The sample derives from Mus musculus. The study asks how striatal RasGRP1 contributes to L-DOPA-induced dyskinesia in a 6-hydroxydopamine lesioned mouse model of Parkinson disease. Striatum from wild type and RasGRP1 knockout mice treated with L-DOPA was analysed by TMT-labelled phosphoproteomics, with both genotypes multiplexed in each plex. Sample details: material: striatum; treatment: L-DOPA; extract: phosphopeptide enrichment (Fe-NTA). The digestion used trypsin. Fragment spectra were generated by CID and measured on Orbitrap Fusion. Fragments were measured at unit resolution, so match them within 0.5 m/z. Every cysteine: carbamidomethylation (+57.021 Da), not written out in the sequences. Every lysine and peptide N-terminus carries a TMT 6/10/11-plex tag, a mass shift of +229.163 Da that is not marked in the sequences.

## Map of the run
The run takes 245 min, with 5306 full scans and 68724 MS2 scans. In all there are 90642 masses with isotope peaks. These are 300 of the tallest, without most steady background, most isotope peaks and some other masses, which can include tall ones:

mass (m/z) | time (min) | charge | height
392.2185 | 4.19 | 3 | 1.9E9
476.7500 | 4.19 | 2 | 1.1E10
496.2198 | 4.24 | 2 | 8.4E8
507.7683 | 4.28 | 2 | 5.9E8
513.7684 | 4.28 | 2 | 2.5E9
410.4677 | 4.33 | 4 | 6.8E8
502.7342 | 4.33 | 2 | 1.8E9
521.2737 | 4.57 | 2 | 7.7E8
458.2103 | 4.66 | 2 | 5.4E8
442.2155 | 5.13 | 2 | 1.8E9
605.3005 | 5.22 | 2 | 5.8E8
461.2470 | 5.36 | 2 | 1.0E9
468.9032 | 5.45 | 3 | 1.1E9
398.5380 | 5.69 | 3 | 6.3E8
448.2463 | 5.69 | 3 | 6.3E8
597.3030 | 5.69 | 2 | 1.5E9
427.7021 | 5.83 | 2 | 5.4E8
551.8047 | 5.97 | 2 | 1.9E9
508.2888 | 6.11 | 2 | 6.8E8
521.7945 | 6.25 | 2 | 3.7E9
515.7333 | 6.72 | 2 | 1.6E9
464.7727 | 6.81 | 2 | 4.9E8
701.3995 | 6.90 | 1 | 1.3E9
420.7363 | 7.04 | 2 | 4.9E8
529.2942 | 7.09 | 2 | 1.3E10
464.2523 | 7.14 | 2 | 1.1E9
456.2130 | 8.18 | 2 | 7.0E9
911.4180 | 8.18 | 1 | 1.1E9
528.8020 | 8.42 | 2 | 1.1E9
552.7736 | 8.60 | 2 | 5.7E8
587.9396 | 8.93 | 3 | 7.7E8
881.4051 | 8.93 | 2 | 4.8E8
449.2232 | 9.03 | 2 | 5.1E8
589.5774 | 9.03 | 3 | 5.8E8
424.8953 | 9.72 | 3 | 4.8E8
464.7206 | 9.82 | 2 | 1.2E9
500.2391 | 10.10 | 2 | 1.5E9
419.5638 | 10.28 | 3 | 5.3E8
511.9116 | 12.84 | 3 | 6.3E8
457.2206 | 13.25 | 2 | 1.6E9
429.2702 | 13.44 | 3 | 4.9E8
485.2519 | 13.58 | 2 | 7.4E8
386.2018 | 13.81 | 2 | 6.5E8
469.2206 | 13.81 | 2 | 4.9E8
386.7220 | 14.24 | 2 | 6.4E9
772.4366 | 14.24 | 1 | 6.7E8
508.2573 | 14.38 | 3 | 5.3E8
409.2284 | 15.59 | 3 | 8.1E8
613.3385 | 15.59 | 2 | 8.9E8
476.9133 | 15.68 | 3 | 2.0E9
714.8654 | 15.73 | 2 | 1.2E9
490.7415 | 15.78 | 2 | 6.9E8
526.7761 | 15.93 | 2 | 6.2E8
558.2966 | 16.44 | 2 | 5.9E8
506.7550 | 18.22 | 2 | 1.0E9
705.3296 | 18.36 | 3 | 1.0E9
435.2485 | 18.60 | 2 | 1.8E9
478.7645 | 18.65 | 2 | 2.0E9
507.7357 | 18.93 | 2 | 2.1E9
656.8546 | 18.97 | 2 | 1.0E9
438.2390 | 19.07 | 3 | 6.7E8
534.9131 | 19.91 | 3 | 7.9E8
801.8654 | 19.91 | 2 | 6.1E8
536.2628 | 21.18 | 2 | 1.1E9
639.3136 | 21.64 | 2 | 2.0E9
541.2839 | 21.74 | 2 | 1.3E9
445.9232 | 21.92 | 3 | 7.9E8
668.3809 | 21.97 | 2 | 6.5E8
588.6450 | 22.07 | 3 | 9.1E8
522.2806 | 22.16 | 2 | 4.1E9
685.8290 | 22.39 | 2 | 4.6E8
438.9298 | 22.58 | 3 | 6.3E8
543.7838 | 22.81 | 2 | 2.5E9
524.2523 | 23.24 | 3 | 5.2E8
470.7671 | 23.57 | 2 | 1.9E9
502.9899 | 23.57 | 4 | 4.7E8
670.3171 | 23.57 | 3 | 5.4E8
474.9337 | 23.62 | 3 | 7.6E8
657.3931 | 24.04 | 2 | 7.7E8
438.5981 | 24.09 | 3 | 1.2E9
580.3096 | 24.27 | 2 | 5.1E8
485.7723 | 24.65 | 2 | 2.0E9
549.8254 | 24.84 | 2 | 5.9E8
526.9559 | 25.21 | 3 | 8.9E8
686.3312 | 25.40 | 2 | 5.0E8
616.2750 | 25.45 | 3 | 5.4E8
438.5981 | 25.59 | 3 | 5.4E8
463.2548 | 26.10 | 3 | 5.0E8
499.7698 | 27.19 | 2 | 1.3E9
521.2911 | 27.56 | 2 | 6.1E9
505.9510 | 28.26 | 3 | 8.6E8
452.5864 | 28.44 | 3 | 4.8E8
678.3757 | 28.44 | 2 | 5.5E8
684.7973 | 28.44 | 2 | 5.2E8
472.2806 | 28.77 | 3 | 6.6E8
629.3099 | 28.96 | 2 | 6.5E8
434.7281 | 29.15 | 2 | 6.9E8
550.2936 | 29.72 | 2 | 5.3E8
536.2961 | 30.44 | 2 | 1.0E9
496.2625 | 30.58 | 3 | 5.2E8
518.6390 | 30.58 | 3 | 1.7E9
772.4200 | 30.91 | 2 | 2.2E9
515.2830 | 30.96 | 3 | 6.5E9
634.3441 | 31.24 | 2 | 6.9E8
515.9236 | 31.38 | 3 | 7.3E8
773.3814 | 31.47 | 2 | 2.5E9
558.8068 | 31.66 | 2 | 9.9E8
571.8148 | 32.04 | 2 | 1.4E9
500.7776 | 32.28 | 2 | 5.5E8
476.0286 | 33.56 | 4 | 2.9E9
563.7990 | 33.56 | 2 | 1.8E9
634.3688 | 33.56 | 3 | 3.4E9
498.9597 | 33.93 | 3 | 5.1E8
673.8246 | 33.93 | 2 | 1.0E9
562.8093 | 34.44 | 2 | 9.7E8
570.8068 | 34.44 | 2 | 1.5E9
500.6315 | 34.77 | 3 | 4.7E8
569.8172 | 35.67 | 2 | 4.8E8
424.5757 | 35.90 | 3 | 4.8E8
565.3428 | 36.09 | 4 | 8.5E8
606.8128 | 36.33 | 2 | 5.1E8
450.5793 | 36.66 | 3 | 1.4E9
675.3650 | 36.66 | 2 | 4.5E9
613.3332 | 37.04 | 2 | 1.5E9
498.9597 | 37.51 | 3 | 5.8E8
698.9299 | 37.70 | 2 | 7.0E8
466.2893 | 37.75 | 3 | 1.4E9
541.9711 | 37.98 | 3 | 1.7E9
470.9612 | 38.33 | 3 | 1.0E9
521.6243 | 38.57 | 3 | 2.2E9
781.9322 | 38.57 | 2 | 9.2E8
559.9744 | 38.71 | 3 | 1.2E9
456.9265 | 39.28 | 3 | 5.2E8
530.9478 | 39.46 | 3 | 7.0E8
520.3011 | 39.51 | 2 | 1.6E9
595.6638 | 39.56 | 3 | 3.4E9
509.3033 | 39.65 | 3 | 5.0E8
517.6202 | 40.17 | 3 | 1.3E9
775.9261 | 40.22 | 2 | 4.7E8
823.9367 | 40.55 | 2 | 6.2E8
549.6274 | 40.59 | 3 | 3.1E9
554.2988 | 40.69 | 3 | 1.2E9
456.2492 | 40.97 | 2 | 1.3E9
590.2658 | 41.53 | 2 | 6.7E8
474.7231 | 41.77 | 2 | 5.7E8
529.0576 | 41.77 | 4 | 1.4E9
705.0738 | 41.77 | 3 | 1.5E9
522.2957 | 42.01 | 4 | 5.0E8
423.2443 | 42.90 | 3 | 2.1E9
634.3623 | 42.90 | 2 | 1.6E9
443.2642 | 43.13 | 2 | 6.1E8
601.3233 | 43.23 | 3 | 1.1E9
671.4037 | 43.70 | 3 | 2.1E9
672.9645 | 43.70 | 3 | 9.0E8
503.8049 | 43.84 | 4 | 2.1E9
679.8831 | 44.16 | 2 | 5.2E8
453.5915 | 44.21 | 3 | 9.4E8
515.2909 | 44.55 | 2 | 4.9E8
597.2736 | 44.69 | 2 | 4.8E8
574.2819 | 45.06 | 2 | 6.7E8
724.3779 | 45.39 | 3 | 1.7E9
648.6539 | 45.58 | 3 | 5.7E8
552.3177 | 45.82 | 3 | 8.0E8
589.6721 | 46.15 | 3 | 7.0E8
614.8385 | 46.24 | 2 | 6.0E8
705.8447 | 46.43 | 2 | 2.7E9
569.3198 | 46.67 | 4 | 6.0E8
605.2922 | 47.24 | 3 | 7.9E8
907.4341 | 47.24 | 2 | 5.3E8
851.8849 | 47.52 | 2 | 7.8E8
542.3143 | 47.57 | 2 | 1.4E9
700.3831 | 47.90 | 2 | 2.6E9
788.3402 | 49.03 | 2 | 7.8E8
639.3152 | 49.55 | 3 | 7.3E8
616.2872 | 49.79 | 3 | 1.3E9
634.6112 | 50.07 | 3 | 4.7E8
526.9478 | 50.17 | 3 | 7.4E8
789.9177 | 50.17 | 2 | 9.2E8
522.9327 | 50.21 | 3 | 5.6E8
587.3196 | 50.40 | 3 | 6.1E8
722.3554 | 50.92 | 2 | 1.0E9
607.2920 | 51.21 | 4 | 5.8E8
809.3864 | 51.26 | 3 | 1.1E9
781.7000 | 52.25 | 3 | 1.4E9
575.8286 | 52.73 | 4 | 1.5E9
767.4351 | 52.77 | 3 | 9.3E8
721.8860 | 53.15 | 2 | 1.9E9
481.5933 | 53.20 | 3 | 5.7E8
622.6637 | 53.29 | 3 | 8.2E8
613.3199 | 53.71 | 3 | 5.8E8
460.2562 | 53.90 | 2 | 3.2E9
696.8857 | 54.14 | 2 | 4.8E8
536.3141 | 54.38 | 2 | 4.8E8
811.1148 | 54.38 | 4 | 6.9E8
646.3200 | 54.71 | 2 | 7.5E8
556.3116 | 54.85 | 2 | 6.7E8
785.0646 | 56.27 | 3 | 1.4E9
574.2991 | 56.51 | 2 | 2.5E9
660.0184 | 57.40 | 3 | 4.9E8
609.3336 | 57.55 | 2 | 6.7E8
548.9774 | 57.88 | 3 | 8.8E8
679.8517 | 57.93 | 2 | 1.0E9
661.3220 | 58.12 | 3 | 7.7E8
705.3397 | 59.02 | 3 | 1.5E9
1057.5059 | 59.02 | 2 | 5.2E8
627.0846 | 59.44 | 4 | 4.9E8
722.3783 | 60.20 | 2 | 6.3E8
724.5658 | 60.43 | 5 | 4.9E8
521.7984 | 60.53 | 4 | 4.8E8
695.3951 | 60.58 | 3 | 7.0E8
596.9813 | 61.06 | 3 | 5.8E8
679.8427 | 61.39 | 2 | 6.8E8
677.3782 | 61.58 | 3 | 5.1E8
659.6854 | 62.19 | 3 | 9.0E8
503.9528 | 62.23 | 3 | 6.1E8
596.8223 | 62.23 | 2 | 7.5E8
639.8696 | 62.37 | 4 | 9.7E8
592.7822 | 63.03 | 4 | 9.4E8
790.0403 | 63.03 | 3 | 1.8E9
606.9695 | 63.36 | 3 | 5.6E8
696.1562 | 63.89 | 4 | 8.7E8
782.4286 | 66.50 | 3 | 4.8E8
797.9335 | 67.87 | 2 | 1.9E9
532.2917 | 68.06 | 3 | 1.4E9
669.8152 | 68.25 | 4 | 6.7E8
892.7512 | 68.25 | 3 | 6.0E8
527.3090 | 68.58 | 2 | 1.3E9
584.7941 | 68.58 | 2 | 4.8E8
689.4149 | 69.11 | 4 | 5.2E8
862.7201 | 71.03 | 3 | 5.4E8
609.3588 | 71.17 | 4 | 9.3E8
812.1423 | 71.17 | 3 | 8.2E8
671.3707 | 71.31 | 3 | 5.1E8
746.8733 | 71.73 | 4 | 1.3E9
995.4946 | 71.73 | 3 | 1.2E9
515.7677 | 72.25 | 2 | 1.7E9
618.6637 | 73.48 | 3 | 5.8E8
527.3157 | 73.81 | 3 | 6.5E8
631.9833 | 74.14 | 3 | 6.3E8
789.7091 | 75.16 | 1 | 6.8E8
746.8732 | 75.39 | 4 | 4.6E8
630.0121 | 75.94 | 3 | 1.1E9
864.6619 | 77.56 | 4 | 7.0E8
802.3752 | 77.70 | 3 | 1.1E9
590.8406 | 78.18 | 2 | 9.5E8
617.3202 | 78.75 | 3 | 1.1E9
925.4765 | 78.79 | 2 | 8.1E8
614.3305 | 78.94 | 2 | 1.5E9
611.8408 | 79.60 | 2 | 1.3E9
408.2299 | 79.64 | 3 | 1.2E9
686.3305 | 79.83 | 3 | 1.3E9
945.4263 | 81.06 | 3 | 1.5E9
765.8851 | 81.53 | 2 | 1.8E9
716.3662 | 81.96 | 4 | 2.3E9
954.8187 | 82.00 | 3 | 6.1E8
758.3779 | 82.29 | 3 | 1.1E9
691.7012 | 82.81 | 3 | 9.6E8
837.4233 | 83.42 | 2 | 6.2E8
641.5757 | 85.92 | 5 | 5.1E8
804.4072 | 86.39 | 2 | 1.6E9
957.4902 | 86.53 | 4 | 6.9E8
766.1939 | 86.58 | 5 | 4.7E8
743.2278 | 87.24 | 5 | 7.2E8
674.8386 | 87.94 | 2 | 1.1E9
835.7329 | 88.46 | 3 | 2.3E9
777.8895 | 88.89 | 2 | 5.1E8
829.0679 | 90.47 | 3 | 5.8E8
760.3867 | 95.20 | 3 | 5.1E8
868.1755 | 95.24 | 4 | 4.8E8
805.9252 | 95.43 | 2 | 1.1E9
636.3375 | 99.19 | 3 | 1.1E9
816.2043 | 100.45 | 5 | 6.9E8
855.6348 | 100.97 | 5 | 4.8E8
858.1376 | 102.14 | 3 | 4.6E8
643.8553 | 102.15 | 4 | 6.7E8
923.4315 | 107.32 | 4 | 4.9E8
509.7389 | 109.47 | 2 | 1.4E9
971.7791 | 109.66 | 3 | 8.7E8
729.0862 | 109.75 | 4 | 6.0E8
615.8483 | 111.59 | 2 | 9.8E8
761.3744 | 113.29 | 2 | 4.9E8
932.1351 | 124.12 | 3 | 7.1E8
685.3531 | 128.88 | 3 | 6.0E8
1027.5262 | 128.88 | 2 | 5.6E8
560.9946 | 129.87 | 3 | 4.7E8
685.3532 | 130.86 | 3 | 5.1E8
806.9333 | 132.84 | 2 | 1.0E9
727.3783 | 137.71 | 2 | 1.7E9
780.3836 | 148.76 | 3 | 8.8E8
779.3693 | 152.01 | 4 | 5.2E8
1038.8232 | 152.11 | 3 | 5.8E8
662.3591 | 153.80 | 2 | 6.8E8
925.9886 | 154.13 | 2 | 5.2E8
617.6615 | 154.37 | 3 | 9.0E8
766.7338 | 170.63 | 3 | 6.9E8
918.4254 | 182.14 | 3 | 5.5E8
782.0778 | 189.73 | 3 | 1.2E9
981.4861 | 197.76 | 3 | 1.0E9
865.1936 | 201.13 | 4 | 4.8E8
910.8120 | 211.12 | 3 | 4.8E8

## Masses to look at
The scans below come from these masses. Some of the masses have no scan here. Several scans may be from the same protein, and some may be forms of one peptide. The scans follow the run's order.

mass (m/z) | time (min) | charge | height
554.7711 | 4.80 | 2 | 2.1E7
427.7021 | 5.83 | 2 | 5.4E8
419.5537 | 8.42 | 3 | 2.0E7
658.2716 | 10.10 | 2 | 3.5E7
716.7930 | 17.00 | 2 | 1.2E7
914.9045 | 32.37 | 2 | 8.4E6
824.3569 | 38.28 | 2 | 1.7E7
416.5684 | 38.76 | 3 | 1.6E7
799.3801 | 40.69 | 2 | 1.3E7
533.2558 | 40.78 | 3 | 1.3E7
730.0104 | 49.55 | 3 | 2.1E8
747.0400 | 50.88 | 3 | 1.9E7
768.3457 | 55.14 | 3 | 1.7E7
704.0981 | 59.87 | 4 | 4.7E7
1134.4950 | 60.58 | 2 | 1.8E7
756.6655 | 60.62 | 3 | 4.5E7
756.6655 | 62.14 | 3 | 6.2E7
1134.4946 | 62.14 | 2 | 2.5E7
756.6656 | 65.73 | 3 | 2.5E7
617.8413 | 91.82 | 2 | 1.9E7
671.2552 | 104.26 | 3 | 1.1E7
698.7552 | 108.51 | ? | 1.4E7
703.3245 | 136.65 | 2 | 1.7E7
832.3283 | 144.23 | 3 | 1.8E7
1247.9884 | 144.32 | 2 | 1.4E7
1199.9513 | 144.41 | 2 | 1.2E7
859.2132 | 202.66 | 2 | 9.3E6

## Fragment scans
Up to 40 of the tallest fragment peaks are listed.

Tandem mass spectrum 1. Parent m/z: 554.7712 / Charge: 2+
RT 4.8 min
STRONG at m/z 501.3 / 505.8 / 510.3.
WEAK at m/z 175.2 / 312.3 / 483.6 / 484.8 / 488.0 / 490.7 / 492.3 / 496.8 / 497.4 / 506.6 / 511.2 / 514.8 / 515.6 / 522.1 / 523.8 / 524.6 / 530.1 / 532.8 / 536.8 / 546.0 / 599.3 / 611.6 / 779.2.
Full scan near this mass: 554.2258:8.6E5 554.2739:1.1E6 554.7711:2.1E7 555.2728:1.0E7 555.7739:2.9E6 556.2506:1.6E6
Peaks accounted for: 175.2: y1 | 312.3: y2 | 510.3: y4 | 599.3: b3 | 501.3: b3-H3PO4 | 505.8: parent-H3PO4++ | 546.0: parent-H2O++ | 511.2: y4 isotope
Peptide call: TST(ph)PTHR
How sure: tentative, 45%
Not ruled out: TS(ph)TPTHR (doubtful, 25%); T(ph)STPTHR (doubtful, 25%)
Same sequence; the site is what is uncertain.
From: Oxysterol-binding protein (Osbpl6, Q5DTM2)

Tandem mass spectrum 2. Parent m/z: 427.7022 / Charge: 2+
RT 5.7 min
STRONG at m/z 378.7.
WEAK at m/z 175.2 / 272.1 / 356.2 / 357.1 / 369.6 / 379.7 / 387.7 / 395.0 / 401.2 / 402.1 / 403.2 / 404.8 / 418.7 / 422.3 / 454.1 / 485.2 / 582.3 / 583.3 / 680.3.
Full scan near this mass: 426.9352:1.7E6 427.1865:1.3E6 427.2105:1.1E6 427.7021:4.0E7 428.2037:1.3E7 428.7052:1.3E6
Peaks accounted for: none made
Peptide call: not identified

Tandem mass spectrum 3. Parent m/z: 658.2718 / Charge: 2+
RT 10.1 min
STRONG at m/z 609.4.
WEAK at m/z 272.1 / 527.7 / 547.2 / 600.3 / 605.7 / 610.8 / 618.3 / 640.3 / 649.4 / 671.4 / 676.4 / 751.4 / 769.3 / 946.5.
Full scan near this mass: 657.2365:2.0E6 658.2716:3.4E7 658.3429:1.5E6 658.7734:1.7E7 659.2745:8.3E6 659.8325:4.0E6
Peaks accounted for: 272.1: y2 | 547.2: b3 | 671.4: y6-H3PO4 | 946.5: b7-H3PO4 | 609.4: parent-H3PO4++ | 649.4: parent-H2O++
Peptide call: DSDESNS(ph)PR
How sure: leaning, 80%
Not ruled out: DSDES(ph)NSPR (doubtful, 10%)
Same sequence; the site is what is uncertain.
From: High affinity cAMP-specific and IBMX-insensitive 3',5'-cyclic phosphodiesterase 8B (Pde8b, E9Q4S1)

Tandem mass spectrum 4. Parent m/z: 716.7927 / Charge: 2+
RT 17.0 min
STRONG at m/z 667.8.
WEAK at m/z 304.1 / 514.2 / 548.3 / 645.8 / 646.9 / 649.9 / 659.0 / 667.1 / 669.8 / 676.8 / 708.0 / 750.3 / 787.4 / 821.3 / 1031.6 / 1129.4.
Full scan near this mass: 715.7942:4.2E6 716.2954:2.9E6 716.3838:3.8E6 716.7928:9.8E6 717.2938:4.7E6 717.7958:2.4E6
Peaks accounted for: 304.1: y2 | 548.3: y4 | 750.3: y6 | 821.3: y7 | 1129.4: b8 | 514.2: b3-H3PO4 | 787.4: b6-H3PO4 | 1031.6: b8-H3PO4 | 667.8: parent-H3PO4++ | 708.0: parent-H2O++
Peptide call: NTS(ph)ASDEDER
How sure: tentative, 55%
Not ruled out: NT(ph)SASDEDER (doubtful, 30%)
Same sequence; the site is what is uncertain.
From: Isoform 2 of Leucine-rich repeat flightless-interacting protein 1 (Lrrfip1, Q3UZ39-2) (or a close relative)

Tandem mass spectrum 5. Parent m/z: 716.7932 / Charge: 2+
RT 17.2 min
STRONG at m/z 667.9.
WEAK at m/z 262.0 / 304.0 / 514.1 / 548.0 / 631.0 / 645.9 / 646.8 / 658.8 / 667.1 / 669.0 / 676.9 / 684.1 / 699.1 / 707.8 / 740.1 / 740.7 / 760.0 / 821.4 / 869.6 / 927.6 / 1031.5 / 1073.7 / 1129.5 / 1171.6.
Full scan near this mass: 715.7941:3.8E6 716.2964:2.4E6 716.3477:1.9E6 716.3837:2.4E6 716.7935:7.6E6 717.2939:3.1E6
Peaks accounted for: 304.0: y2 | 1129.5: b8 | 1031.5: b8-H3PO4 | 667.9: parent-H3PO4++ | 707.8: parent-H2O++
Peptide call: NTS(ph)ASDEDER
How sure: tentative, 55%
Not ruled out: NT(ph)SASDEDER (doubtful, 25%); NTSAS(ph)DEDER (doubtful, 5%)
Same sequence; the site is what is uncertain.
From: Isoform 2 of Leucine-rich repeat flightless-interacting protein 1 (Lrrfip1, Q3UZ39-2) (or a close relative)

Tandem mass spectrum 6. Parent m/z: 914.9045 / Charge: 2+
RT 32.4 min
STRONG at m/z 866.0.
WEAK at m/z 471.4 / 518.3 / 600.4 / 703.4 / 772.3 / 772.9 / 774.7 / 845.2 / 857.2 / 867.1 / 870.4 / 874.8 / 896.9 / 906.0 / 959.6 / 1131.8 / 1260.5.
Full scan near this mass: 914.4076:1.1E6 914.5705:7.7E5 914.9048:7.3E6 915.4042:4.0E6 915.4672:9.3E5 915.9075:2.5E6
Peaks accounted for: 518.3: y6 | 959.6: y13 | 1131.8: y15 | 1260.5: y16 | 870.4: b6 | 471.4: b3-H3PO4 | 600.4: b4-H3PO4 | 772.3: b6-H3PO4 | 866.0: parent-H3PO4++ | 906.0: parent-H2O++
Peptide call: TAS(ph)EGDGGAAGGAGTAGGR
How sure: leaning, 65%
Not ruled out: T(ph)ASEGDGGAAGGAGTAGGR (doubtful, 25%)
Same sequence; the site is what is uncertain.
From: Insulin receptor substrate 2 (Irs2, P81122)

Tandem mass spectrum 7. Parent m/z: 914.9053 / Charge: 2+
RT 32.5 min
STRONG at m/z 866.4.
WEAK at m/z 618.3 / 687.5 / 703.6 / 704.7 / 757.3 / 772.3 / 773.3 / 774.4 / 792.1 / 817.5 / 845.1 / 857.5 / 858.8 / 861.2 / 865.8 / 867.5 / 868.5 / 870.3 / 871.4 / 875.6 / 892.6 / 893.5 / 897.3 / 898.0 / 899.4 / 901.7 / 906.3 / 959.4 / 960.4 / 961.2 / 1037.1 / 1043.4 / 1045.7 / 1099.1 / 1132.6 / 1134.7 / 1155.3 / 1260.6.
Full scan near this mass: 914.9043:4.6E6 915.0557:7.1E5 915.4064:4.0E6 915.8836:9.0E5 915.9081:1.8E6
Peaks accounted for: 959.4: y13 | 870.3: b6 | 772.3: b6-H3PO4
Peptide call: TAS(ph)EGDGGAAGGAGTAGGR
How sure: leaning, 65%
Not ruled out: T(ph)ASEGDGGAAGGAGTAGGR (doubtful, 20%); none of these (doubtful, 15%)
Same sequence; the site is what is uncertain.
From: Insulin receptor substrate 2 (Irs2, P81122)

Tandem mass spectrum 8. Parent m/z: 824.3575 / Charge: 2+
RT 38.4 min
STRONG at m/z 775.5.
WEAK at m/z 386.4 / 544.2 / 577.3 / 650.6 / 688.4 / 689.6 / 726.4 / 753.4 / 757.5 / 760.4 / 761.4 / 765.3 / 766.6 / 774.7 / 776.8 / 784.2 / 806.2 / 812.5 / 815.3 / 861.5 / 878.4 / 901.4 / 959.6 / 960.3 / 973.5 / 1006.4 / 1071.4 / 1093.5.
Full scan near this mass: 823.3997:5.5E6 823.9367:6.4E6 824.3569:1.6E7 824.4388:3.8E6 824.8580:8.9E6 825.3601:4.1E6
Peaks accounted for: 577.3: y5 | 1006.4: y10 | 1071.4: b9 | 544.2: b4-H3PO4 | 973.5: b9-H3PO4 | 775.5: parent-H3PO4++ | 815.3: parent-H2O++
Peptide call: S(ph)ASSGAEGDVSSER
How sure: tentative, 45%
Not ruled out: SAS(ph)SGAEGDVSSER (tentative, 40%); SASS(ph)GAEGDVSSER (doubtful, 5%)
Same sequence; the site is what is uncertain.
From: D-aminoacyl-tRNA deacylase 1 (Dtd1, Q9DD18)

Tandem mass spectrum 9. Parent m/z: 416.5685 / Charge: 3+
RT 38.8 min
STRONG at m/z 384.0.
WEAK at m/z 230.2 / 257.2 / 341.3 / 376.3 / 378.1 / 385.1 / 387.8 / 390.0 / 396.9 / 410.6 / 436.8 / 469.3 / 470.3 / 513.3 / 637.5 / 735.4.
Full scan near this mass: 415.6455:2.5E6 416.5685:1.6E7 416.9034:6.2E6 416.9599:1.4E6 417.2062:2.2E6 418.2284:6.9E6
Peaks accounted for: 376.3: y1 | 257.2: y2++ | 341.3: y4++ | 469.3: b3-H3PO4 | 637.5: b5-H3PO4 | 384.0: parent-H3PO4+++ | 470.3: b3-H3PO4 isotope
Peptide call: GIS(ph)PAHK
How sure: leaning, 70%
Not ruled out: none of these (doubtful, 30%)
From: Oxysterol-binding protein (Osbpl6, Q5DTM2), if the peptide is right

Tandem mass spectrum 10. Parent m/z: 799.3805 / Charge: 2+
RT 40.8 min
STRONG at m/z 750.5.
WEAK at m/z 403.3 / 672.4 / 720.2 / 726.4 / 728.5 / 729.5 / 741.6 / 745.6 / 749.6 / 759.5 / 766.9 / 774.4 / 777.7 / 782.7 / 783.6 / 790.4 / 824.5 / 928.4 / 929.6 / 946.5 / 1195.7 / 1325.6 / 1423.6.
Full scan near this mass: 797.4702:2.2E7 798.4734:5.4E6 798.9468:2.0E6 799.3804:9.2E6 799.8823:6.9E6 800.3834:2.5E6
Peaks accounted for: 403.3: y3 | 774.4: y7 | 824.5: b5 | 928.4: y9-H2O | 726.4: b5-H3PO4 | 783.6: b6-H3PO4 | 750.5: parent-H3PO4++ | 790.4: parent-H2O++
Peptide call: RVS(ph)GDGAQDLDR
How sure: fairly confident, 90%
Not ruled out: none
From: Insulin receptor substrate 2 (Irs2, P81122)

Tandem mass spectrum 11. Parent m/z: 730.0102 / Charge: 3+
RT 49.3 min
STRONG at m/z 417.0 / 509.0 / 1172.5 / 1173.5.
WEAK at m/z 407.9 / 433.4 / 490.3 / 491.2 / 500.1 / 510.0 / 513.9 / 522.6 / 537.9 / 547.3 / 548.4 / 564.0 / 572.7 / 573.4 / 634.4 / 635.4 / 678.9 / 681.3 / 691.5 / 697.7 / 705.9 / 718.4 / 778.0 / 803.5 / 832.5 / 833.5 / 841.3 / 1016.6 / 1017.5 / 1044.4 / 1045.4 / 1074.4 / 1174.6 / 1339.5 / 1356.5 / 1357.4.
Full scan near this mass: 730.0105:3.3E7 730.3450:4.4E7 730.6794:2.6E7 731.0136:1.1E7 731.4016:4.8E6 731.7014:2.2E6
Peaks accounted for: 433.4: y2 | 490.3: y3 | 547.3: y4 | 634.4: y5 | 832.5: y7 | 417.0: y7++ | 1016.6: y9 | 509.0: y9++ | 572.7: y10++ | 1044.4: b7 | 1172.5: b8 | 635.4: b9++ | 1356.5: b10 | 778.0: b12++ | 564.0: y10-H2O++ | 681.3: b4-H2O | 537.9: b8-H3PO4++ | 1339.5: b10-NH3 | 500.1: y9-H2O++ or y9-NH3++ | 718.4: y6-NH3 or b11-H2O++ | 697.7: parent-H3PO4+++ | 491.2: y3 isotope | 548.4: y4 isotope | 833.5: y7 isotope | 1017.5: y9 isotope | 1045.4: b7 isotope | 1173.5: b8 isotope
Peptide call: S(ph)QSSDTEQPSPTSGGGK
How sure: tentative, 40%
Not ruled out: SQS(ph)SDTEQPSPTSGGGK (doubtful, 30%); SQSS(ph)DTEQPSPTSGGGK (doubtful, 25%)
Same sequence; the site is what is uncertain.
From: Eukaryotic translation initiation factor 4B (Eif4b, Q8BGD9)

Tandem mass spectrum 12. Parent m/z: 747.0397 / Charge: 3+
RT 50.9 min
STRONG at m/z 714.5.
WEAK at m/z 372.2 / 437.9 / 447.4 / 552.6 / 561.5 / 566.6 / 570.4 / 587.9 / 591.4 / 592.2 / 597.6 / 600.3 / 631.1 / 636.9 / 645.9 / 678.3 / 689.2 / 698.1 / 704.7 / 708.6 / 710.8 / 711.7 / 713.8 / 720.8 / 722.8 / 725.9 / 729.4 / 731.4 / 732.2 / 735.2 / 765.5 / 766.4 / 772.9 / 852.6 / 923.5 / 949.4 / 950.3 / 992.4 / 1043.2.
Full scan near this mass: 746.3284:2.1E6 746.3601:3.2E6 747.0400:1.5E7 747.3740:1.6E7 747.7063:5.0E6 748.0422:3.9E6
Peaks accounted for: 447.4: y2 | 591.4: y4 | 765.5: y6 | 852.6: y7 | 949.4: y8 | 372.2: b3-H3PO4++ | 437.9: b4-H3PO4++ | 561.5: b6-H3PO4++ | 636.9: b7-H2O++ | 689.2: b9-H3PO4++ | 714.5: parent-H3PO4+++ | 950.3: y8 isotope
Peptide call: KSS(ph)MCSAPSSSGSAK
How sure: tentative, 55%
Not ruled out: KS(ph)SMCSAPSSSGSAK (tentative, 40%)
Same sequence; the site is what is uncertain.
From: MTSS I-BAR domain containing 2 (Mtss2, F7D291)

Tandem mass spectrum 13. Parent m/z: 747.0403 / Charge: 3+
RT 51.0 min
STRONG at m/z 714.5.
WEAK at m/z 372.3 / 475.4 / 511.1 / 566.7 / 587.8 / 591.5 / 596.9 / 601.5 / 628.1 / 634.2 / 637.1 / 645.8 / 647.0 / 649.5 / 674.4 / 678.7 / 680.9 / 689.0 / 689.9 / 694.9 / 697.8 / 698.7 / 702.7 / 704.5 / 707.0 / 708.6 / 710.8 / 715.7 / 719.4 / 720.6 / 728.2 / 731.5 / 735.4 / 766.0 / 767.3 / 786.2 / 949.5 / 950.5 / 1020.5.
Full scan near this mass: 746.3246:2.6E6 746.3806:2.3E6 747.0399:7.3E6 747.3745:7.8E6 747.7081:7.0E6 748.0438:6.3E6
Peaks accounted for: 591.5: y4 | 678.7: y5 | 949.5: y8 | 475.4: y8++ | 511.1: y9++ | 637.1: b7-H2O++ | 689.0: b9-H3PO4++ | 714.5: parent-H3PO4+++ | 950.5: y8 isotope
Peptide call: KSS(ph)MCSAPSSSGSAK
How sure: leaning, 75%
Not ruled out: KS(ph)SMCSAPSSSGSAK (doubtful, 20%)
Same sequence; the site is what is uncertain.
From: MTSS I-BAR domain containing 2 (Mtss2, F7D291)

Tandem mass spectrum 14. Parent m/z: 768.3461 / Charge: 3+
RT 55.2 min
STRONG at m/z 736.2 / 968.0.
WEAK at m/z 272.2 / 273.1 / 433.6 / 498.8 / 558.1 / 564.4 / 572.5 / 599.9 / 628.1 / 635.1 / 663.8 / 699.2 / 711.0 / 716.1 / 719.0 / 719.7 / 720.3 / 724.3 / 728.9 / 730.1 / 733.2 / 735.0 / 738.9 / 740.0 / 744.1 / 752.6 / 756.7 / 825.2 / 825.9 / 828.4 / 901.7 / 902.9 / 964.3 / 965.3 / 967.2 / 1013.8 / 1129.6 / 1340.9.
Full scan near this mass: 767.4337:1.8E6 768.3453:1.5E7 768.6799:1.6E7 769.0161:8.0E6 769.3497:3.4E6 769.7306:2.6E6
Peaks accounted for: 272.2: y2 | 964.3: y8 | 635.1: b10++ | 738.9: b12++ | 825.2: b14++ | 433.6: y8-H3PO4++ | 730.1: b12-H2O++ | 965.3: y8 isotope
Peptide call: NNNPQSELAAAHGDSES(ph)PR
How sure: leaning, 75%
Not ruled out: NNNPQSELAAAHGDS(ph)ESPR (doubtful, 15%)
Same sequence; the site is what is uncertain.
From: Sorbin and SH3 domain-containing protein 1 (Sorbs1, Q62417)

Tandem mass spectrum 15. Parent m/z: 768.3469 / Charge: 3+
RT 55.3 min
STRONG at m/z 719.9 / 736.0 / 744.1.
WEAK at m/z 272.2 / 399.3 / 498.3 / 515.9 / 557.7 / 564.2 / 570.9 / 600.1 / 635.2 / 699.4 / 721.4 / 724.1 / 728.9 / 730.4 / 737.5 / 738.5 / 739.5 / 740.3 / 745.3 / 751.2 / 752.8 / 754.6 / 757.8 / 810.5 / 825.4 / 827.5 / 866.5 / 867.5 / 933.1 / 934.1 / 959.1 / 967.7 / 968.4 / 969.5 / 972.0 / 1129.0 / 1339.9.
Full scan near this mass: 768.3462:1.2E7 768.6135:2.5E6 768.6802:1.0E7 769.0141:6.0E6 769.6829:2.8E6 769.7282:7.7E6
Peaks accounted for: 272.2: y2 | 1339.9: b11 | 933.1: b16++ | 967.7: b17-H3PO4++ | 736.0: parent-H3PO4+++
Peptide call: NNNPQSELAAAHGDSES(ph)PR
How sure: fairly confident, 85%
Not ruled out: NNNPQSELAAAHGDS(ph)ESPR (doubtful, 5%)
Same sequence; the site is what is uncertain.
From: Sorbin and SH3 domain-containing protein 1 (Sorbs1, Q62417)

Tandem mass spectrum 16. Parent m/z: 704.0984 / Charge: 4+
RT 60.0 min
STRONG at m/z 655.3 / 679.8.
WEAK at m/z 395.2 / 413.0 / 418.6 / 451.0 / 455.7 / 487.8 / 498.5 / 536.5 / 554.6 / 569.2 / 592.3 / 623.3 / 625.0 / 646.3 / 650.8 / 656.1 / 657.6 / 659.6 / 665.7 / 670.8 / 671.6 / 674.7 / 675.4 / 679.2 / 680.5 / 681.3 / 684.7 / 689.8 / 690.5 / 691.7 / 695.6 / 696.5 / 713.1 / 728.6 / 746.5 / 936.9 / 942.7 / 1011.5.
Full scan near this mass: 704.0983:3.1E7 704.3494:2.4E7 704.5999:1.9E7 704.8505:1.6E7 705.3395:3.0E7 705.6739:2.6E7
Peaks accounted for: 569.2: y10+++ | 746.5: b6 | 691.7: y8-H3PO4++ | 1011.5: b9-H3PO4 | 657.6: y13-H3PO4+++ or y12+++ | 679.8: parent-H3PO4++++
Peptide call: GTPSSSPVS(ph)PQES(ph)PKHESK
How sure: leaning, 80%
Not ruled out: GTPSSSPVS(ph)PQESPKHES(ph)K (doubtful, 5%); GTPSSS(ph)PVSPQES(ph)PKHESK (doubtful, 5%)
Same sequence; the site is what is uncertain.
From: Sorbin and SH3 domain-containing protein 1 (Sorbs1, Q62417)

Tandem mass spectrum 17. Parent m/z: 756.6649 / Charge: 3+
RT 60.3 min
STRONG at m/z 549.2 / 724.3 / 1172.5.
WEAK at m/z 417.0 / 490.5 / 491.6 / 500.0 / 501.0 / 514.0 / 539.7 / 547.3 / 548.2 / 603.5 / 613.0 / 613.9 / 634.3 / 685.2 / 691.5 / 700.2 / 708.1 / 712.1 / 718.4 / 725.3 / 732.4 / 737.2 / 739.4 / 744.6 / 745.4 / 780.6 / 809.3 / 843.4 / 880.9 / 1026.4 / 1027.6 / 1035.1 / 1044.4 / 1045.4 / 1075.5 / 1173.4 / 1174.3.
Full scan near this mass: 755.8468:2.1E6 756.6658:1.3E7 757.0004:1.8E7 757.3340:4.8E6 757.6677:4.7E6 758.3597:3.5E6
Peaks accounted for: 490.5: y3 | 547.3: y4 | 634.3: y5 | 549.2: y9++ | 613.0: y10++ | 1044.4: b7 | 1172.5: b8 | 500.0: y9-H3PO4++ | 539.7: y9-H2O++ | 718.4: b11-H3PO4++ or y6-NH3 | 724.3: parent-H3PO4+++ | 548.2: y4 isotope | 1173.4: b8 isotope
Peptide call: SQS(ph)SDTEQPS(ph)PTSGGGK
How sure: doubtful, 30%
Not ruled out: S(ph)QSSDTEQPS(ph)PTSGGGK (doubtful, 30%); SQSS(ph)DTEQPS(ph)PTSGGGK (doubtful, 25%); SQSSDT(ph)EQPS(ph)PTSGGGK (doubtful, 5%)
Same sequence; the site is what is uncertain.
From: Eukaryotic translation initiation factor 4B (Eif4b, Q8BGD9)

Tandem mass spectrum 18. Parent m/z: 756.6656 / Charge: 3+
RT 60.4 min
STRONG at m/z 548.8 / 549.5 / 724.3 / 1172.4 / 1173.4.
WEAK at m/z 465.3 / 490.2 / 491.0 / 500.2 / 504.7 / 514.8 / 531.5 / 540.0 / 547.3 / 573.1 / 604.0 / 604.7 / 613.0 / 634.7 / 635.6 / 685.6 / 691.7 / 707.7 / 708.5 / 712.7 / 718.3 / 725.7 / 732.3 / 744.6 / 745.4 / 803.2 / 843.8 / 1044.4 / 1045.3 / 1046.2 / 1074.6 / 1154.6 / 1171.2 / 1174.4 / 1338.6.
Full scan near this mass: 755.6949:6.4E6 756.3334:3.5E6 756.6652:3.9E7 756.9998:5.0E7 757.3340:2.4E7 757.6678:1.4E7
Peaks accounted for: 490.2: y3 | 547.3: y4 | 500.2: y8++ | 548.8: y9++ | 613.0: y10++ | 1044.4: b7 | 1172.4: b8 | 1338.6: b10-H3PO4 | 718.3: b11-H3PO4++ or y6-NH3 | 724.3: parent-H3PO4+++ | 1045.3: b7 isotope | 1173.4: b8 isotope
Peptide call: SQSS(ph)DTEQPS(ph)PTSGGGK
How sure: doubtful, 25%
Not ruled out: SQS(ph)SDTEQPS(ph)PTSGGGK (doubtful, 20%); S(ph)QSSDTEQPS(ph)PTSGGGK (doubtful, 20%); SQSSDT(ph)EQPS(ph)PTSGGGK (doubtful, 10%); none of these (doubtful, 25%)
Same sequence; the site is what is uncertain.
From: Eukaryotic translation initiation factor 4B (Eif4b, Q8BGD9), if the peptide is right

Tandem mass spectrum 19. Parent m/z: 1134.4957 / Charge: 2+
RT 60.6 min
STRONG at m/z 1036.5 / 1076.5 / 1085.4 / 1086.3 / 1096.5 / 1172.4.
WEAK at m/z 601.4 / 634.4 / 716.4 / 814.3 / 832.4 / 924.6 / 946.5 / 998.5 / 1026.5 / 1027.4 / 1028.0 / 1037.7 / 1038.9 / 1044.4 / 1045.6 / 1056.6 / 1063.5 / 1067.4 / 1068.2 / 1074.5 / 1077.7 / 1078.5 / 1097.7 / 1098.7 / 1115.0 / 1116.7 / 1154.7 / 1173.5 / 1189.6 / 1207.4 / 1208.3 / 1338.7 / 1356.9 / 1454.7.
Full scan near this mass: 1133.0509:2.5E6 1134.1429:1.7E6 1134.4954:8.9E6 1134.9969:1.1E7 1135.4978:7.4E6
Peaks accounted for: 634.4: y5 | 832.4: y7 | 1096.5: y9 | 1454.7: y12 | 814.3: b5 | 1044.4: b7 | 1172.4: b8 | 998.5: y9-H3PO4 | 1078.5: y9-H2O | 1207.4: y10-NH3 | 601.4: b4-H3PO4 | 716.4: b5-H3PO4 | 946.5: b7-H3PO4 | 1026.5: b7-H2O | 1027.4: b7-NH3 | 1074.5: b8-H3PO4 | 1085.4: parent-H3PO4++ | 1173.5: b8 isotope | 1208.3: y10-NH3 isotope
Peptide call: S(ph)QSSDTEQPS(ph)PTSGGGK
How sure: doubtful, 35%
Not ruled out: SQS(ph)SDTEQPS(ph)PTSGGGK (doubtful, 30%); SQSS(ph)DTEQPS(ph)PTSGGGK (doubtful, 20%)
Same sequence; the site is what is uncertain.
From: Eukaryotic translation initiation factor 4B (Eif4b, Q8BGD9)

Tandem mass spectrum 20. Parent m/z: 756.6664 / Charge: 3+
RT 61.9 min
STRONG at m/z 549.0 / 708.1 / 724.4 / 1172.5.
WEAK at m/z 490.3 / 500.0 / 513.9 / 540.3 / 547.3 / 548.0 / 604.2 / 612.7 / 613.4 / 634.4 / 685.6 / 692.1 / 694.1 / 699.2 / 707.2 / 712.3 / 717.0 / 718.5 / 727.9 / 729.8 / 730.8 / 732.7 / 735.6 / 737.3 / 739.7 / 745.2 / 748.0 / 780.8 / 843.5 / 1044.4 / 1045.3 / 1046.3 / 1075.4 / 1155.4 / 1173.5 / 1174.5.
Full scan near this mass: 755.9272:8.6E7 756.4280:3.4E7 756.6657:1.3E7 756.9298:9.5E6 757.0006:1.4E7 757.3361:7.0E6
Peaks accounted for: 490.3: y3 | 547.3: y4 | 634.4: y5 | 549.0: y9++ | 612.7: y10++ | 699.2: b4 | 1044.4: b7 | 1172.5: b8 | 500.0: y9-H3PO4++ or y8++ | 724.4: parent-H3PO4+++ | 1173.5: b8 isotope
Peptide call: SQSS(ph)DTEQPS(ph)PTSGGGK
How sure: tentative, 50%
Not ruled out: S(ph)QSSDTEQPS(ph)PTSGGGK (doubtful, 25%); SQS(ph)SDTEQPS(ph)PTSGGGK (doubtful, 15%); SQSSDT(ph)EQPS(ph)PTSGGGK (doubtful, 5%)
Same sequence; the site is what is uncertain.
From: Eukaryotic translation initiation factor 4B (Eif4b, Q8BGD9)

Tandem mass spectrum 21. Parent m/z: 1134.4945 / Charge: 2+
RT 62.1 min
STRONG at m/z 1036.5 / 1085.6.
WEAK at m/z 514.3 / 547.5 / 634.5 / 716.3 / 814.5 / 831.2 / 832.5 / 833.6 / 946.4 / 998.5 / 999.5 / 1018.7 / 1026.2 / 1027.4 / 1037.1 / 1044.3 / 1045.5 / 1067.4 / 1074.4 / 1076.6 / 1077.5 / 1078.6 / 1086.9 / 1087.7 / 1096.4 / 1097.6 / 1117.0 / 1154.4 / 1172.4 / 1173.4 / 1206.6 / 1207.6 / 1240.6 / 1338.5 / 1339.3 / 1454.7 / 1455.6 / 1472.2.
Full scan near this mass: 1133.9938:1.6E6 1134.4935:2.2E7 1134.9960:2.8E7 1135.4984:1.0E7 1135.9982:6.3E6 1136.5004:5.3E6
Peaks accounted for: 547.5: y4 | 634.5: y5 | 832.5: y7 | 1096.4: y9 | 1454.7: y12 | 1044.3: b7 | 1172.4: b8 | 998.5: y9-H3PO4 | 1206.6: y10-H2O | 514.3: b3-H3PO4 | 716.3: b5-H3PO4 | 946.4: b7-H3PO4 | 1026.2: b7-H2O | 1027.4: b7-NH3 | 1074.4: b8-H3PO4 | 1154.4: b8-H2O | 1338.5: b10-H3PO4 | 1085.6: parent-H3PO4++ | 833.6: y7 isotope | 1097.6: y9 isotope | 1173.4: b8 isotope | 1455.6: y12 isotope
Peptide call: SQS(ph)SDTEQPS(ph)PTSGGGK
How sure: tentative, 40%
Not ruled out: S(ph)QSSDTEQPS(ph)PTSGGGK (tentative, 40%); SQSS(ph)DTEQPS(ph)PTSGGGK (doubtful, 15%)
Same sequence; the site is what is uncertain.
From: Eukaryotic translation initiation factor 4B (Eif4b, Q8BGD9)

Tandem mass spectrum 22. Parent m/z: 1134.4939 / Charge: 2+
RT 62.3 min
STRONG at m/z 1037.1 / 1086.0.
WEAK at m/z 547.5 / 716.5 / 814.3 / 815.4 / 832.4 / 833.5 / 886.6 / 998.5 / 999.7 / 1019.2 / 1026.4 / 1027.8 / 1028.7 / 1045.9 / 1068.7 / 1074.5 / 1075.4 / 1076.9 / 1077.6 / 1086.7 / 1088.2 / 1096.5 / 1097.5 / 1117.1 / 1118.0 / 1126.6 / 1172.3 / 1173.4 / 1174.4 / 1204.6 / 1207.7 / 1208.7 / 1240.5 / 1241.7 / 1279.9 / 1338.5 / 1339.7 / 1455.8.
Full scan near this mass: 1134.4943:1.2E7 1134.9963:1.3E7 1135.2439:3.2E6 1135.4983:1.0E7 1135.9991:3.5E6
Peaks accounted for: 547.5: y4 | 832.4: y7 | 1096.5: y9 | 814.3: b5 | 1172.3: b8 | 998.5: y9-H3PO4 | 1126.6: y10-H3PO4 | 1207.7: y10-NH3 | 716.5: b5-H3PO4 | 1026.4: b7-H2O | 1074.5: b8-H3PO4 | 1338.5: b10-H3PO4 | 1086.0: parent-H3PO4++ | 999.7: y9-H3PO4 isotope | 1208.7: y10-NH3 isotope
Peptide call: SQSS(ph)DTEQPS(ph)PTSGGGK
How sure: doubtful, 25%
Not ruled out: SQS(ph)SDTEQPS(ph)PTSGGGK (doubtful, 25%); S(ph)QSSDTEQPS(ph)PTSGGGK (doubtful, 25%); none of these (doubtful, 25%)
Same sequence; the site is what is uncertain.
From: Eukaryotic translation initiation factor 4B (Eif4b, Q8BGD9), if the peptide is right

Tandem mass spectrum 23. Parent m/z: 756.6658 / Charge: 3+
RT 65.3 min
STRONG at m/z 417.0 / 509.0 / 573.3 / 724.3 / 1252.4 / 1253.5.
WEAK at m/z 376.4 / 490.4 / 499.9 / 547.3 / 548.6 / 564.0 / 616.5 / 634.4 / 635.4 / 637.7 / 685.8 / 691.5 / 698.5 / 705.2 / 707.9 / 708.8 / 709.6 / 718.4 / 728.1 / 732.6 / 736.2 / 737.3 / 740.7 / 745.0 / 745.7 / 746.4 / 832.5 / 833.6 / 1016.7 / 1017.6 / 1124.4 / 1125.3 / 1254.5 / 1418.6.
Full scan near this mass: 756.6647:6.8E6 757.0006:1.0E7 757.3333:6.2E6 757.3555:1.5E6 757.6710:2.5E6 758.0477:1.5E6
Peaks accounted for: 376.4: y1 | 490.4: y3 | 547.3: y4 | 634.4: y5 | 832.5: y7 | 417.0: y7++ | 1016.7: y9 | 509.0: y9++ | 573.3: y10++ | 637.7: y11++ | 745.7: y13++ | 1124.4: b7 | 1252.4: b8 | 499.9: y9-H2O++ | 564.0: y10-H2O++ | 1418.6: b10-H2O | 718.4: y6-NH3 or b11-H3PO4++ | 724.3: parent-H3PO4+++ | 635.4: y5 isotope | 1125.3: b7 isotope | 1253.5: b8 isotope
Peptide call: SQS(ph)S(ph)DTEQPSPTSGGGK
How sure: doubtful, 30%
Not ruled out: SQSS(ph)DT(ph)EQPSPTSGGGK (doubtful, 15%); S(ph)QSS(ph)DTEQPSPTSGGGK (doubtful, 15%); SQS(ph)SDT(ph)EQPSPTSGGGK (doubtful, 15%); none of these (doubtful, 25%)
Same sequence; the site is what is uncertain.
From: Eukaryotic translation initiation factor 4B (Eif4b, Q8BGD9), if the peptide is right

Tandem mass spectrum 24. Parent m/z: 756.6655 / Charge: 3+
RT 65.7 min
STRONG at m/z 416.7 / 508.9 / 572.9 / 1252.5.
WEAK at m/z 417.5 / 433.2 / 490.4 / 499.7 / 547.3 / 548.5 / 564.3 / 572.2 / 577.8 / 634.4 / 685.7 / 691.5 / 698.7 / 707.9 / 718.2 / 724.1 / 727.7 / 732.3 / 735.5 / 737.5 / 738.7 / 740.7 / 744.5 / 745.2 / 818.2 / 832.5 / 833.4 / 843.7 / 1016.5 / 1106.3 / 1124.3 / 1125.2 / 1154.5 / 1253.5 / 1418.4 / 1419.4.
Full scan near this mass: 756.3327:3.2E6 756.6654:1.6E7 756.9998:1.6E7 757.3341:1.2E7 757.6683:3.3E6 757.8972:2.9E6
Peaks accounted for: 433.2: y2 | 490.4: y3 | 547.3: y4 | 634.4: y5 | 735.5: y6 | 832.5: y7 | 416.7: y7++ | 1016.5: y9 | 508.9: y9++ | 572.9: y10++ | 1124.3: b7 | 1252.5: b8 | 499.7: y9-H2O++ | 1106.3: b7-H2O | 1154.5: b8-H3PO4 | 577.8: b8-H3PO4++ | 1418.4: b10-H2O | 718.2: b11-H3PO4++ | 724.1: parent-H3PO4+++ | 833.4: y7 isotope | 1125.2: b7 isotope | 1253.5: b8 isotope | 1419.4: b10-H2O isotope
Peptide call: SQS(ph)S(ph)DTEQPSPTSGGGK
How sure: doubtful, 35%
Not ruled out: S(ph)QSS(ph)DTEQPSPTSGGGK (doubtful, 20%); S(ph)QS(ph)SDTEQPSPTSGGGK (doubtful, 20%); SQSS(ph)DT(ph)EQPSPTSGGGK (doubtful, 10%); none of these (doubtful, 15%)
Same sequence; the site is what is uncertain.
From: Eukaryotic translation initiation factor 4B (Eif4b, Q8BGD9)

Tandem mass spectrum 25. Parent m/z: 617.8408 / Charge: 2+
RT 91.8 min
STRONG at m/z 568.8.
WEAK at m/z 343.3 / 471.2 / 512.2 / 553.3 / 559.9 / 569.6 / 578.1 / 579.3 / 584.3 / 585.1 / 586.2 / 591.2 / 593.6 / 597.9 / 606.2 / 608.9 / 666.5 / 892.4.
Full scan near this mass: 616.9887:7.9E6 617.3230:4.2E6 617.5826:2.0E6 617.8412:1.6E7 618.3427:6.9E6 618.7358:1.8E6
Peaks accounted for: 553.3: y5 | 666.5: y6 | 471.2: b3-H3PO4 | 584.3: b4-H3PO4 | 568.8: parent-H3PO4++ | 608.9: parent-H2O++
Peptide call: SAT(ph)LPLPAR
How sure: tentative, 50%
Not ruled out: S(ph)ATLPLPAR (doubtful, 35%)
Same sequence; the site is what is uncertain.
From: Sorbin and SH3 domain-containing protein 1 (Sorbs1, Q62417)

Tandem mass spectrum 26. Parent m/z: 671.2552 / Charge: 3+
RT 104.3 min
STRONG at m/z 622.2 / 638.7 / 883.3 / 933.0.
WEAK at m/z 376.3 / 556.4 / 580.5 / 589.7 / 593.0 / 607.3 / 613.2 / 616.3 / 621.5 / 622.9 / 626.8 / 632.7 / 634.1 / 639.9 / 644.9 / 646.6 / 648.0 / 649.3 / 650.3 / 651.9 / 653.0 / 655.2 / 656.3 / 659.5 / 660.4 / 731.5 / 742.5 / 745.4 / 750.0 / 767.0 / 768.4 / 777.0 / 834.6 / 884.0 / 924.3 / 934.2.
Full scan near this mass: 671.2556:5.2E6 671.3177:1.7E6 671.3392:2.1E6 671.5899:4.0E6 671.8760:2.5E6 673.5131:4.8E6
Peaks accounted for: 649.3: b9++ | 742.5: b11++ | 883.3: b13++ | 933.0: b14++ | 777.0: b12-H3PO4++ | 834.6: b13-H3PO4++ | 632.7: y11-H2O++ or y11-NH3++ | 638.7: parent-H3PO4+++
Peptide call: GSNY(ph)HLSDNDAS(ph)DVE
How sure: tentative, 40%
Not ruled out: GSNYHLS(ph)DNDAS(ph)DVE (doubtful, 25%); GS(ph)NYHLSDNDAS(ph)DVE (doubtful, 15%); none of these (doubtful, 20%)
Same sequence; the site is what is uncertain.
From: Proton myo-inositol cotransporter (Slc2a13, Q3UHK1), if the peptide is right

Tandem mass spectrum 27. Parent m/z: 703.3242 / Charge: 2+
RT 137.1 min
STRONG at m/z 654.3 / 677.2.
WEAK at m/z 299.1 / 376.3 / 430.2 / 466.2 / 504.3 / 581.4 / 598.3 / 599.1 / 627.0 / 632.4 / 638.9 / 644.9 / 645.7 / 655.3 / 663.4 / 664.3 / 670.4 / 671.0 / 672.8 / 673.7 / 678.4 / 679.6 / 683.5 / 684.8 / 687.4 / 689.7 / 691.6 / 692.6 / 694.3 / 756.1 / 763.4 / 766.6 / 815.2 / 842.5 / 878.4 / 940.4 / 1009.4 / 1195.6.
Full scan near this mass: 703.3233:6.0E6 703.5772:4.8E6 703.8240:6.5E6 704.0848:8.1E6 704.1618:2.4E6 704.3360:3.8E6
Peaks accounted for: 466.2: y4 | 878.4: y8 | 1009.4: y9 | 940.4: b6 | 677.2: y6-NH3 | 763.4: y7-H2O | 430.2: b2-H3PO4 | 842.5: b6-H3PO4 | 654.3: parent-H3PO4++ | 678.4: y6-NH3 isotope
Peptide call: S(ph)MPSLDFSGR
How sure: confident, 99%
Not ruled out: none
From: Sorbin and SH3 domain-containing protein 1 (Sorbs1, Q62417)

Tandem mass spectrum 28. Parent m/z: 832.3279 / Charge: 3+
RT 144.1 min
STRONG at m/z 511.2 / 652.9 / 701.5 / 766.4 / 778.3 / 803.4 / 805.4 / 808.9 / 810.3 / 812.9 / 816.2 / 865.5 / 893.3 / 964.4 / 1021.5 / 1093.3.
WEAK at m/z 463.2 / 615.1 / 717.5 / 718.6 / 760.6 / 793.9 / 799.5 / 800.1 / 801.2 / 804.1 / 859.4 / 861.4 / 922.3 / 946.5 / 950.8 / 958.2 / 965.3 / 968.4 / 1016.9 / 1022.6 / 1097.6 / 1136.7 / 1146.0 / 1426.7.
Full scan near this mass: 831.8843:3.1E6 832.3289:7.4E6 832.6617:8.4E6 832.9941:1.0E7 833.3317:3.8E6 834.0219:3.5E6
Peaks accounted for: 463.2: y4 | 778.3: y7 | 964.4: y9 | 1093.3: y10 | 865.5: b5 | 1021.5: b7 | 859.4: b13++ | 1016.9: b16++ | 652.9: b10-H3PO4++ | 717.5: b11-H3PO4++ | 810.3: b13-H3PO4++ | 968.4: b16-H3PO4++ | 766.4: b4 or b11++ | 800.1: parent-H3PO4+++ | 965.3: y9 isotope | 1022.6: b7 isotope
Peptide call: DYEEVGVDS(ph)VEGEGEEEGEE
How sure: fairly confident, 90%
Not ruled out: none
From: Tubulin alpha-1B chain (Tuba1b, P05213) (or a close relative)

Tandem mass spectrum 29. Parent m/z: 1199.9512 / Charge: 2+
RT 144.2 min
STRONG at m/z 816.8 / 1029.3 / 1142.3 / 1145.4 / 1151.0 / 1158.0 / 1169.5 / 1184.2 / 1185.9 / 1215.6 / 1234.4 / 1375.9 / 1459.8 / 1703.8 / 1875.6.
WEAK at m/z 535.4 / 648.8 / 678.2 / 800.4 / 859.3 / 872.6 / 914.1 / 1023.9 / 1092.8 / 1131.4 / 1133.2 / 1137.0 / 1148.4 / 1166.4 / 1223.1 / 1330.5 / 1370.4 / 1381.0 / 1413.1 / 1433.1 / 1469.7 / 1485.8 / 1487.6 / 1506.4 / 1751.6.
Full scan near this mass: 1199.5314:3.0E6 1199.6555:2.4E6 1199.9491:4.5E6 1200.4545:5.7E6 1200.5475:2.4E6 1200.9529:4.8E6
Peaks accounted for: 1184.2: y10 | 1370.4: y12 | 1751.6: y15 | 535.4: b3 | 1029.3: b7 | 1215.6: b9 | 1330.5: b10 | 1459.8: b11 | 1703.8: b13 | 1875.6: b15 | 678.2: y6-H2O | 1166.4: y10-H2O | 1151.0: parent-H3PO4++
Peptide call: YAALS(ph)VDGEDEDEGDDCTE
How sure: confident, 98%
Not ruled out: none
From: Eukaryotic translation initiation factor 4B (Eif4b, Q8BGD9)

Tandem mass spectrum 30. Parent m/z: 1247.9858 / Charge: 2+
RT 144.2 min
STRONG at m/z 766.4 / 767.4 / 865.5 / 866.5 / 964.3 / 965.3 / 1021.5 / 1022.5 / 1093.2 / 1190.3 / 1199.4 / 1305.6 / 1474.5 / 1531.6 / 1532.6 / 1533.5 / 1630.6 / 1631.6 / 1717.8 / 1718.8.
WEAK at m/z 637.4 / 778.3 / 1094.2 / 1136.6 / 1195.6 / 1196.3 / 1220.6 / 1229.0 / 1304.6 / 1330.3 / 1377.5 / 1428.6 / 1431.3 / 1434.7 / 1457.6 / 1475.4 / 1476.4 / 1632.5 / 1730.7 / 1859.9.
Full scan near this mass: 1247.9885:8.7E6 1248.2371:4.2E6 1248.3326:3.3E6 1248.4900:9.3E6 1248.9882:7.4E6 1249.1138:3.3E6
The same neutral mass as scan 28, in a different charge state and at about the same time. Shared peaks include scan 28's b5, b7, y7 and y9.
Peaks accounted for: 778.3: y7 | 964.3: y9 | 1474.5: y13 | 1630.6: y15 | 637.4: b3 | 766.4: b4 | 865.5: b5 | 1021.5: b7 | 1136.6: b8 | 1531.6: b11 | 1717.8: b13 | 1532.6: y15-H3PO4 | 1631.6: y16-H3PO4 | 1304.6: b10-H3PO4 | 1199.4: parent-H3PO4++ | 866.5: b5 isotope | 965.3: y9 isotope | 1022.5: b7 isotope | 1475.4: y13 isotope | 1533.5: y15-H3PO4 isotope | 1632.5: y16-H3PO4 isotope
Peptide call: DYEEVGVDS(ph)VEGEGEEEGEE
How sure: fairly confident, 90%
Not ruled out: none
From: Tubulin alpha-1B chain (Tuba1b, P05213) (or a close relative)

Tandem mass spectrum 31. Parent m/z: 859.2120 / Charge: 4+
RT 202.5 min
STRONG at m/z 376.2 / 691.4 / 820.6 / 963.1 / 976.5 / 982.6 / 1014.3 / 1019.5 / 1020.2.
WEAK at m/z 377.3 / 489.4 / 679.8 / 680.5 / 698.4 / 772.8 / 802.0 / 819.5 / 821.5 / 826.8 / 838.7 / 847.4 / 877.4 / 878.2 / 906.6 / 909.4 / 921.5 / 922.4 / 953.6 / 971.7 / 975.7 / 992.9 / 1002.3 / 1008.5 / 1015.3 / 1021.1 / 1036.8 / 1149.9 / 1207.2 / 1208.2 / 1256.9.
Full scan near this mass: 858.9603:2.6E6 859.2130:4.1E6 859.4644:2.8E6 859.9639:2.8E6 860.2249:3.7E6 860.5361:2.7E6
Peaks accounted for: 376.2: y1 | 489.4: y2 | 691.4: y4 | 820.6: y5 | 921.5: y6 | 877.4: b11++ | 963.1: b13++ | 1019.5: b14++ | 1149.9: b16++ | 1207.2: b17++ | 1256.9: b18++ | 698.4: y10++ or b9-H3PO4++ | 377.3: y1 isotope | 821.5: y5 isotope
Peptide call: LPKS(ph)PPYTAFLGNLPYDVTEDSIK via the M+1 peak
How sure: tentative, 55%
Not ruled out: LPKSPPY(ph)TAFLGNLPYDVTEDSIK via the M+1 peak (doubtful, 20%); LPKSPPYT(ph)AFLGNLPYDVTEDSIK via the M+1 peak (doubtful, 10%)
Same sequence; the site is what is uncertain.
From: Eukaryotic translation initiation factor 4B (Eif4b, Q8BGD9)

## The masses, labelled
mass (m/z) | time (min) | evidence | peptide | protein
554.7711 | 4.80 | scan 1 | TST(ph)PTHR (site uncertain) | Osbpl6
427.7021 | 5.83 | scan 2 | not assigned | -
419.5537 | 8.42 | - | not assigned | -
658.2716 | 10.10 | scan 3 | DSDESNS(ph)PR (site uncertain) | Pde8b
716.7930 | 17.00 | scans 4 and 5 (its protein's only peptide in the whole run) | NTS(ph)ASDEDER (site uncertain) | Lrrfip1 (or a close relative) (rests on one peptide)
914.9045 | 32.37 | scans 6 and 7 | TAS(ph)EGDGGAAGGAGTAGGR (site uncertain) | Irs2
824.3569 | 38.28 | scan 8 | S(ph)ASSGAEGDVSSER (site uncertain) | Dtd1
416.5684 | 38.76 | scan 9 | GIS(ph)PAHK (uncertain) | Osbpl6, if the peptide is right
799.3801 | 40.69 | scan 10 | RVS(ph)GDGAQDLDR | Irs2
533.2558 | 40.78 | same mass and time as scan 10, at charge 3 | RVS(ph)GDGAQDLDR | Irs2
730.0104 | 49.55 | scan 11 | S(ph)QSSDTEQPSPTSGGGK (site uncertain) | Eif4b
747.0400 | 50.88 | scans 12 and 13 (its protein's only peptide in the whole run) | KSS(ph)MCSAPSSSGSAK (site uncertain) | Mtss2 (rests on one peptide)
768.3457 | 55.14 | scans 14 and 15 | NNNPQSELAAAHGDSES(ph)PR (site uncertain) | Sorbs1
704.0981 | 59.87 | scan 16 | GTPSSSPVS(ph)PQES(ph)PKHESK (site uncertain) | Sorbs1
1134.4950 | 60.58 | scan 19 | S(ph)QSSDTEQPS(ph)PTSGGGK (site uncertain) | Eif4b
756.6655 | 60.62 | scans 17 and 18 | SQS(ph)SDTEQPS(ph)PTSGGGK (site uncertain) | Eif4b
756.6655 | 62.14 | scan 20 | SQSS(ph)DTEQPS(ph)PTSGGGK (site uncertain) | Eif4b
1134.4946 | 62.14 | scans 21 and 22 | SQS(ph)SDTEQPS(ph)PTSGGGK (site uncertain) | Eif4b
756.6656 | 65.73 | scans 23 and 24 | SQS(ph)S(ph)DTEQPSPTSGGGK (site uncertain) | Eif4b
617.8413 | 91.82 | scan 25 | SAT(ph)LPLPAR (site uncertain) | Sorbs1
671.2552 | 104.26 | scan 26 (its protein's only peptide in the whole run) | GSNY(ph)HLSDNDAS(ph)DVE (only a guess) | Slc2a13, if the peptide is right (rests on one peptide)
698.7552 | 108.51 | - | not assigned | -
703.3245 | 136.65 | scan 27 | S(ph)MPSLDFSGR | Sorbs1
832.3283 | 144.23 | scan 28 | DYEEVGVDS(ph)VEGEGEEEGEE | Tuba1b (or a close relative)
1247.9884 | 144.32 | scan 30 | DYEEVGVDS(ph)VEGEGEEEGEE | Tuba1b (or a close relative)
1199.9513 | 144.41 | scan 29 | YAALS(ph)VDGEDEDEGDDCTE | Eif4b
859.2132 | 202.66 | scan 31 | LPKS(ph)PPYTAFLGNLPYDVTEDSIK via the M+1 peak (site uncertain) | Eif4b

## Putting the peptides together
- Scans 6, 7 and 10: 2 peptides of Insulin receptor substrate 2 (Irs2, P81122). These scans cover residues 360-378 and 554-565 of its 1321 residues.
- Scans 11, 17, 19, 20, 21, 24, 29 and 31: 3 peptides of Eukaryotic translation initiation factor 4B (Eif4b, Q8BGD9). These scans cover residues 90-113, 495-511 and 593-611 of its 611 residues. Scans 18, 22 and 23 may belong here too.
- Scans 14, 15, 16, 25 and 27: 4 peptides of Sorbin and SH3 domain-containing protein 1 (Sorbs1, Q62417). These scans cover residues 50-68, 284-292, 694-703 and 953-971 of its 1290 residues.